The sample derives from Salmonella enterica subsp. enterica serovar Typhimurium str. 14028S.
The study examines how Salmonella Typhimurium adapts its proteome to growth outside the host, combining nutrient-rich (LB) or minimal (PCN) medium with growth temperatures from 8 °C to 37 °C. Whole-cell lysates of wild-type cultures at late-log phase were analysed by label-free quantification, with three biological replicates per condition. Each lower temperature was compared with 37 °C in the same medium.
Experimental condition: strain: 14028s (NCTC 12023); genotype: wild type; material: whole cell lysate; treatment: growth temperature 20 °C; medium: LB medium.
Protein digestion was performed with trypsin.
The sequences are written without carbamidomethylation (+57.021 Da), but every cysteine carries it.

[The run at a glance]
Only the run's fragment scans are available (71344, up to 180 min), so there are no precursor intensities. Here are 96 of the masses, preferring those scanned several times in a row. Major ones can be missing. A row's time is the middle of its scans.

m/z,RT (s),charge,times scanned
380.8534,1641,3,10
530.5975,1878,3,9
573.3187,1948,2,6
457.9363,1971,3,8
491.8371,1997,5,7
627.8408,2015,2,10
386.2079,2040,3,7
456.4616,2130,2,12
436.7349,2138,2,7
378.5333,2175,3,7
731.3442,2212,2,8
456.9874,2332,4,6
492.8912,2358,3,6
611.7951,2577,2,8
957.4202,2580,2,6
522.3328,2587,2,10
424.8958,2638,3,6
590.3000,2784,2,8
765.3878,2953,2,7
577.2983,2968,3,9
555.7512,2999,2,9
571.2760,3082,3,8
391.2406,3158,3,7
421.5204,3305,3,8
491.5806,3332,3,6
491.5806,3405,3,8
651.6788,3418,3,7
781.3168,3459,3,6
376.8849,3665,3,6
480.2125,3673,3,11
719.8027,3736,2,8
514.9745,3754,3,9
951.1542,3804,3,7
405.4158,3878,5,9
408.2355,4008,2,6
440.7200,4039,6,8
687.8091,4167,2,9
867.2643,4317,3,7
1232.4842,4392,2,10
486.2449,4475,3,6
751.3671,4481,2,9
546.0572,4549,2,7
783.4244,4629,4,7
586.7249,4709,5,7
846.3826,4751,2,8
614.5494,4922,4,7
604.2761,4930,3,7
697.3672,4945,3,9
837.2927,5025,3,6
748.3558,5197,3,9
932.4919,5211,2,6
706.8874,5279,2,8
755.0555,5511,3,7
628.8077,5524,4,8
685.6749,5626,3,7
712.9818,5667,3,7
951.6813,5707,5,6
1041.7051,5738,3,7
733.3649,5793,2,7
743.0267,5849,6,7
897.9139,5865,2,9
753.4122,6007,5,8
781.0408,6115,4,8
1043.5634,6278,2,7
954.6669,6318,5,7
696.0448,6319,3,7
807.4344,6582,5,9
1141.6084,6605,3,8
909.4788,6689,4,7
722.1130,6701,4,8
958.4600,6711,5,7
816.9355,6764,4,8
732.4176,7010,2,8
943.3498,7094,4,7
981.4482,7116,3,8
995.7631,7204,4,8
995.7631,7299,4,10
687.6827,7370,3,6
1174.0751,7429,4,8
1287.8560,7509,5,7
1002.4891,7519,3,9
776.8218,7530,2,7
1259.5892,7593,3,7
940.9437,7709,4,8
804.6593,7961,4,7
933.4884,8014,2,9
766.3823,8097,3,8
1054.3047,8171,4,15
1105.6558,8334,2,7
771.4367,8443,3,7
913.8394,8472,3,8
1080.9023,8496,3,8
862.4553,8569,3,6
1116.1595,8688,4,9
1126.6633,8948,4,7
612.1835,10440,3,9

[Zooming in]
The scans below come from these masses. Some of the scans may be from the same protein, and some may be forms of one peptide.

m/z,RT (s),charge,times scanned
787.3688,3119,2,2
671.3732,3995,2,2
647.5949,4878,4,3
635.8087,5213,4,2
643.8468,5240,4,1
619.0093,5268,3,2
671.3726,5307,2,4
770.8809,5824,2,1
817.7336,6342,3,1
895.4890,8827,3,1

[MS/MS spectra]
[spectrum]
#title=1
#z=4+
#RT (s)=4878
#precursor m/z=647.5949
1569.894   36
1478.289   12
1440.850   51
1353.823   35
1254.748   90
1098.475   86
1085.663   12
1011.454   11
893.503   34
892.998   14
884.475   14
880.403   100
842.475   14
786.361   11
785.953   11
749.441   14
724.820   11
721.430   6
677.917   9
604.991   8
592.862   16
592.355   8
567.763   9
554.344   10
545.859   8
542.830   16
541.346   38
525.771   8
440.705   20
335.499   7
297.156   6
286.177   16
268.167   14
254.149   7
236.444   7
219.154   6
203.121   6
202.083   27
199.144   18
Peak labels: 541.346 is y5, 542.830 is y10^2, 592.355 is y11^2, 1254.748 is y12, 1353.823 is y13, 1440.850 is y14, 1569.894 is y15, 842.475 is y16^2, 892.998 is y17^2, 202.083 is b2, 884.475 is y17-NH3^2, 297.156 is b3-H2O
Likeliest peptide: SNLTNCITNESVAVTADKKPVIGR
Assignment confidence: 0.90
Source protein: Pyruvate formate-lyase-activating enzyme (pflA, A0A0F6AZB6)

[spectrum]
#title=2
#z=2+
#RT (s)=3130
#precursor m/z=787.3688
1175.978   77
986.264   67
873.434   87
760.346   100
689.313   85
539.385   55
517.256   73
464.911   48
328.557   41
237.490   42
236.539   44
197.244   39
Peak labels: 517.256 is y5, 689.313 is y7, 760.346 is y8, 873.434 is y9
Likeliest peptide: GAQNGCIIAGDSPDAK
Assignment confidence: 0.90
Source protein: Carbamoyl phosphate synthase small chain (carA, P14845)

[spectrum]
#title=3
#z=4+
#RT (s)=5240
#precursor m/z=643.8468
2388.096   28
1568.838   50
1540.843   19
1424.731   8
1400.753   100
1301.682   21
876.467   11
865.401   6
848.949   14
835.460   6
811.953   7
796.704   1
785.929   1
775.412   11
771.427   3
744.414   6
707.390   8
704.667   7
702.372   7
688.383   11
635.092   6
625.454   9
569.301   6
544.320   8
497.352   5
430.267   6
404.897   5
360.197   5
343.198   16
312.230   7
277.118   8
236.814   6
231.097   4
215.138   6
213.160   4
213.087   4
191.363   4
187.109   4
Peak labels: 688.383 is y6, 775.412 is y7, 876.467 is y8, 1301.682 is b11, 1400.753 is b12, 1568.838 is b14, 848.949 is b15^2, 1540.843 is a14, 213.160 is int(LV), 215.138 is int(LT)
Likeliest peptide: MLVDRGCRLTVVPAQTSAEEVLK
Assignment confidence: 0.90
Source protein: Carbamoyl phosphate synthase small chain (carA, P14845)

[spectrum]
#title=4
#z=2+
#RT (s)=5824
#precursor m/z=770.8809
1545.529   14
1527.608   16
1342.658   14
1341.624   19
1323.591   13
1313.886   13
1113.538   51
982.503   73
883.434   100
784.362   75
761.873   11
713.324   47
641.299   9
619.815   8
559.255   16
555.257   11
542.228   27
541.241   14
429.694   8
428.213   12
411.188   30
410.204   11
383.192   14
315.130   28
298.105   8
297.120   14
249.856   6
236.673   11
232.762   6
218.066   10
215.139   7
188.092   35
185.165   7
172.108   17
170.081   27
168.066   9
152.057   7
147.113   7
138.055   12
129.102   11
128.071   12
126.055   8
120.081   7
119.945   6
Peak labels: 147.113 is y1, 555.257 is y4, 713.324 is y6, 784.362 is y7, 883.434 is y8, 982.503 is y9, 1113.538 is y10, 315.130 is b3, 428.213 is b4, 559.255 is b5, 129.102 is y1-H2O, 297.120 is b3-H2O, 298.105 is b3-NH3, 410.204 is b4-H2O, 411.188 is b4-NH3, 541.241 is b5-H2O, 542.228 is b5-NH3, 641.299 is b6-NH3, 172.108 is a2, 761.873 is precursor-H2O^2, 120.081 is immonium F
Likeliest peptide: QADLMVVAGTCFTK
Assignment confidence: 0.99
Source protein: NADH-quinone oxidoreductase subunit B (nuoB, Q7CQ50)

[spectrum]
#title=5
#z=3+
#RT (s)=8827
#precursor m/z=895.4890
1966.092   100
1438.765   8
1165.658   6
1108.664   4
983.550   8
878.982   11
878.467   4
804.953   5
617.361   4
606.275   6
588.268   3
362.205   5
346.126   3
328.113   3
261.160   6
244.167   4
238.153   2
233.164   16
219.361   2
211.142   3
Peak labels: 362.205 is y4, 617.361 is y7, 1108.664 is y11, 1165.658 is y12, 1438.765 is y14, 804.953 is y16^2, 878.467 is y17^2, 1966.092 is y19, 983.550 is y19^2, 261.160 is b2, 606.275 is b5, 588.268 is b5-H2O, 233.164 is a2, 211.142 is int(IP), 328.113 is int(ETD-H2O), 346.126 is int(ETD)
Likeliest peptide: FLETDIPLFGICLGHQLLALASGAK
Assignment confidence: 0.90
Source protein: Carbamoyl phosphate synthase small chain (carA, P14845)

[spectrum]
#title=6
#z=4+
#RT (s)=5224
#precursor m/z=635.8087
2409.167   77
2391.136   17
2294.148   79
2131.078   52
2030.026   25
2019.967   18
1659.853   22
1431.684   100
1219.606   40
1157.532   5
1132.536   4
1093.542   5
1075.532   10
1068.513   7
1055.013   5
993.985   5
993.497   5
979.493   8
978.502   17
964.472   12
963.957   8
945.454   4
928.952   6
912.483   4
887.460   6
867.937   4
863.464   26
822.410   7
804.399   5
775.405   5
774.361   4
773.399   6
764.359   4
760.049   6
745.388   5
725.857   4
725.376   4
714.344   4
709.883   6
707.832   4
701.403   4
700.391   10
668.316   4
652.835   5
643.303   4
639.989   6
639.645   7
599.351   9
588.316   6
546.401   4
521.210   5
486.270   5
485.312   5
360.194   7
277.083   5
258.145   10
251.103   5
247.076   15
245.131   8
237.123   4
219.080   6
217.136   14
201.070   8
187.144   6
Peak labels: 485.312 is y4, 1219.606 is y10, 1431.684 is y12, 2030.026 is y17, 2131.078 is y18, 2294.148 is y19, 2409.167 is y20, 247.076 is b2, 258.145 is y2-NH3, 707.832 is y12-NH3^2, 2391.136 is y20-H2O, 219.080 is a2, 486.270 is int(TRID)
Likeliest peptide: MDYTLTRIDPN[Deamidated]GENDRYPLQK
Assignment confidence: 0.90
Source protein: NADH-quinone oxidoreductase subunit B (nuoB, Q7CQ50)

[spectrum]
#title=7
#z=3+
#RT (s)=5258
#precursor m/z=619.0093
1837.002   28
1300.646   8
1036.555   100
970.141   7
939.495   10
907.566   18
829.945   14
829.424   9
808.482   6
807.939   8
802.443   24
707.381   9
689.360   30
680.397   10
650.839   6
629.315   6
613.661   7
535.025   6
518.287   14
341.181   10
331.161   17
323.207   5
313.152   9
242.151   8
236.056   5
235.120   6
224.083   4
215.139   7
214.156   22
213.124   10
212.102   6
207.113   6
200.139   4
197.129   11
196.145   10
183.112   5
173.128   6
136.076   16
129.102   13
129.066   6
Peak labels: 518.287 is y5, 689.360 is y7, 802.443 is y8, 939.495 is y9, 1036.555 is y10, 650.839 is y12^2, 707.381 is y13^2, 242.151 is b2, 129.102 is y1-H2O, 323.207 is b3-H2O, 214.156 is a2, 197.129 is int(TL-H2O), 215.139 is int(TL), 235.120 is int(PH), 136.076 is immonium Y
Likeliest peptide: QIVTLTYPHIGNVGTNK
Assignment confidence: 0.99
Source protein: Carbamoyl phosphate synthase small chain (carA, P14845)

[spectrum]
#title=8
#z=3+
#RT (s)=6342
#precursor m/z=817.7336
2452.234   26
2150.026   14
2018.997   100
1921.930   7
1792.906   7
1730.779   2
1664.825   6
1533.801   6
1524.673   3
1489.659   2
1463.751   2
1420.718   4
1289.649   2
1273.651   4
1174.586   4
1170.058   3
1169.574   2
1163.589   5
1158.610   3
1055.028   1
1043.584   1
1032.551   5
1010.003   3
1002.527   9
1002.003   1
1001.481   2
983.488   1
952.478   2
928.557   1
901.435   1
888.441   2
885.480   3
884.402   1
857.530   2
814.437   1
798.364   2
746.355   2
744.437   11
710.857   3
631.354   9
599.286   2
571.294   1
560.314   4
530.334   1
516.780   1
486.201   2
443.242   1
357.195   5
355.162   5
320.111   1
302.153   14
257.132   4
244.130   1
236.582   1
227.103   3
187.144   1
Peak labels: 530.334 is y5, 1002.527 is y9, 1174.586 is y11, 1273.651 is y12, 1420.718 is y13, 710.857 is y13^2, 1533.801 is y14, 1664.825 is y15, 1792.906 is y16, 1921.930 is y17, 2018.997 is y18, 1010.003 is y18^2, 2150.026 is y19, 1169.574 is y21^2, 302.153 is b3, 888.441 is y16-NH3^2, 952.478 is y17-H2O^2, 1001.481 is y18-NH3^2, 227.103 is int(PE), 320.111 is int(GMM), 355.162 is int(PEQ), 486.201 is int(MPEQ), 599.286 is int(PEQML), 746.355 is int(PEQMLF)
Likeliest peptide: LGMMPEQMLFVGDSRNDIQAAK
Assignment confidence: 0.99
Source protein: Phosphoglycolate phosphatase (gph, Q8ZLK5)
Probable second peptide in the scan: TLESGRAVAFMMDDALLAGERAK (3+, m/z 818.08): 560.314 is y5, 631.354 is y6, 744.437 is y7, 814.437 is b8, 885.480 is b9, 928.557 is y9, 1032.551 is b10, 1043.584 is y10, 1158.610 is y11, 1163.589 is b11, 1289.649 is y12, 1524.673 is b14

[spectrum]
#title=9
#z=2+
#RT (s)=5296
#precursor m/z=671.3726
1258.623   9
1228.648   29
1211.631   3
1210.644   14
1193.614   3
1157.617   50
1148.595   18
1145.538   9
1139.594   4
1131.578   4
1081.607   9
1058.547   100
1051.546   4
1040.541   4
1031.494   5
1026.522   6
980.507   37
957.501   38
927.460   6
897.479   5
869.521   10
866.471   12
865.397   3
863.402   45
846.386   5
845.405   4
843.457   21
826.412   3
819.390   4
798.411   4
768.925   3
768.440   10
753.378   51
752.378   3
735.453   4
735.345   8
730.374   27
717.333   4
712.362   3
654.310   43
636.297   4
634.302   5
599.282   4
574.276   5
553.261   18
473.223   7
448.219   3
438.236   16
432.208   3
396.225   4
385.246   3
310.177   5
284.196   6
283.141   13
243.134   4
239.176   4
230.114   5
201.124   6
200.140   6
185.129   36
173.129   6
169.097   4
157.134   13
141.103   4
Peak labels: 473.223 is y4, 574.276 is y5, 730.374 is y6, 843.457 is y7, 957.501 is y8, 1058.547 is y9, 1157.617 is y10, 1228.648 is y11, 185.129 is b2, 284.196 is b3, 385.246 is b4, 869.521 is b8, 1081.607 is b10, 1210.644 is b11, 243.134 is y2-H2O, 712.362 is y6-H2O, 1040.541 is y9-H2O, 1211.631 is y11-NH3, 1193.614 is b11-NH3, 157.134 is a2, 173.129 is int(VT-CO), 201.124 is int(VT)
Likeliest peptide: IAVTNLRTPDEI
Assignment confidence: 0.99
Source protein: NADH-quinone oxidoreductase subunit B (nuoB, Q7CQ50)

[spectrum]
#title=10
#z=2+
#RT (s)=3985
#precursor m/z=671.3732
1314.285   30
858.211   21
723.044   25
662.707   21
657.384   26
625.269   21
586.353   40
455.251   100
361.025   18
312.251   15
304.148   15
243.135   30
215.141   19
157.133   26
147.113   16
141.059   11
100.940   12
Peak labels: 147.113 is y1, 586.353 is y6, 657.384 is y7, 243.135 is b2, 215.141 is a2
Likeliest peptide: IEVTGNAAPGITAK
Assignment confidence: 0.90
Source protein: 3-isopropylmalate dehydratase large subunit 1 (leuC1, P15717) (or a close relative)

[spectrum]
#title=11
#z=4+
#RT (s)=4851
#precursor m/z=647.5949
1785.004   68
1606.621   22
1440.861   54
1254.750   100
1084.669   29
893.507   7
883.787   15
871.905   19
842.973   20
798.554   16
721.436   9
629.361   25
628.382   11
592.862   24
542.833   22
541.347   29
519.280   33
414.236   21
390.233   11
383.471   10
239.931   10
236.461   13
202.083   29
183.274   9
Same precursor as scan 1 and at about the same time. Recurring here: that scan's b2, y5, y10^2, y12 and y14.
Peak labels: 541.347 is y5, 542.833 is y10^2, 1254.750 is y12, 1440.861 is y14, 1785.004 is y17, 202.083 is b2
Likeliest peptide: SNLTNCITNESVAVTADKKPVIGR
Assignment confidence: 0.90
Source protein: Pyruvate formate-lyase-activating enzyme (pflA, A0A0F6AZB6)

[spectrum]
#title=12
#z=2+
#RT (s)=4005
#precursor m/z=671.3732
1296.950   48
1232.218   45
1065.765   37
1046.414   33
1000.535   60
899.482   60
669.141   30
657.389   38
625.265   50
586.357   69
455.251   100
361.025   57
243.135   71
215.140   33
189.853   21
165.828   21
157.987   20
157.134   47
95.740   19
Same precursor as scan 10 and at about the same time. The peaks in common include scan 10's b2, y6 and y7.
Peak labels: 586.357 is y6, 657.389 is y7, 899.482 is y10, 1000.535 is y11, 243.135 is b2, 215.140 is a2
Likeliest peptide: IEVTGNAAPGITAK
Assignment confidence: 0.90
Source protein: 3-isopropylmalate dehydratase large subunit 1 (leuC1, P15717) (or a close relative)

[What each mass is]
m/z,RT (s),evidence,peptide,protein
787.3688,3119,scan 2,GAQNGCIIAGDSPDAK,carA
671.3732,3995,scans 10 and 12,IEVTGNAAPGITAK,leuC1 (or a close relative)
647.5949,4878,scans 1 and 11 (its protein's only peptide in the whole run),SNLTNCITNESVAVTADKKPVIGR,pflA (rests on one peptide)
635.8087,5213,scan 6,MDYTLTRIDPN[Deamidated]GENDRYPLQK,nuoB
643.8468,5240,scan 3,MLVDRGCRLTVVPAQTSAEEVLK,carA
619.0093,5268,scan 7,QIVTLTYPHIGNVGTNK,carA
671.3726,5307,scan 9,IAVTNLRTPDEI,nuoB
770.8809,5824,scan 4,QADLMVVAGTCFTK,nuoB
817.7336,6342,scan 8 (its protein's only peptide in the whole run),LGMMPEQMLFVGDSRNDIQAAK,gph (rests on one peptide)
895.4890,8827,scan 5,FLETDIPLFGICLGHQLLALASGAK,carA

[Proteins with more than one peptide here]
- Scans 2, 3, 5 and 7: 4 peptides of Carbamoyl phosphate synthase small chain (carA, P14845). These scans cover residues 51-67, 126-141, 208-230 and 258-282 of its 382 residues.
- Scans 4, 6 and 9: 3 peptides of NADH-quinone oxidoreductase subunit B (nuoB, Q7CQ50). These scans cover residues 1-21, 92-105 and 209-220 of its 220 residues.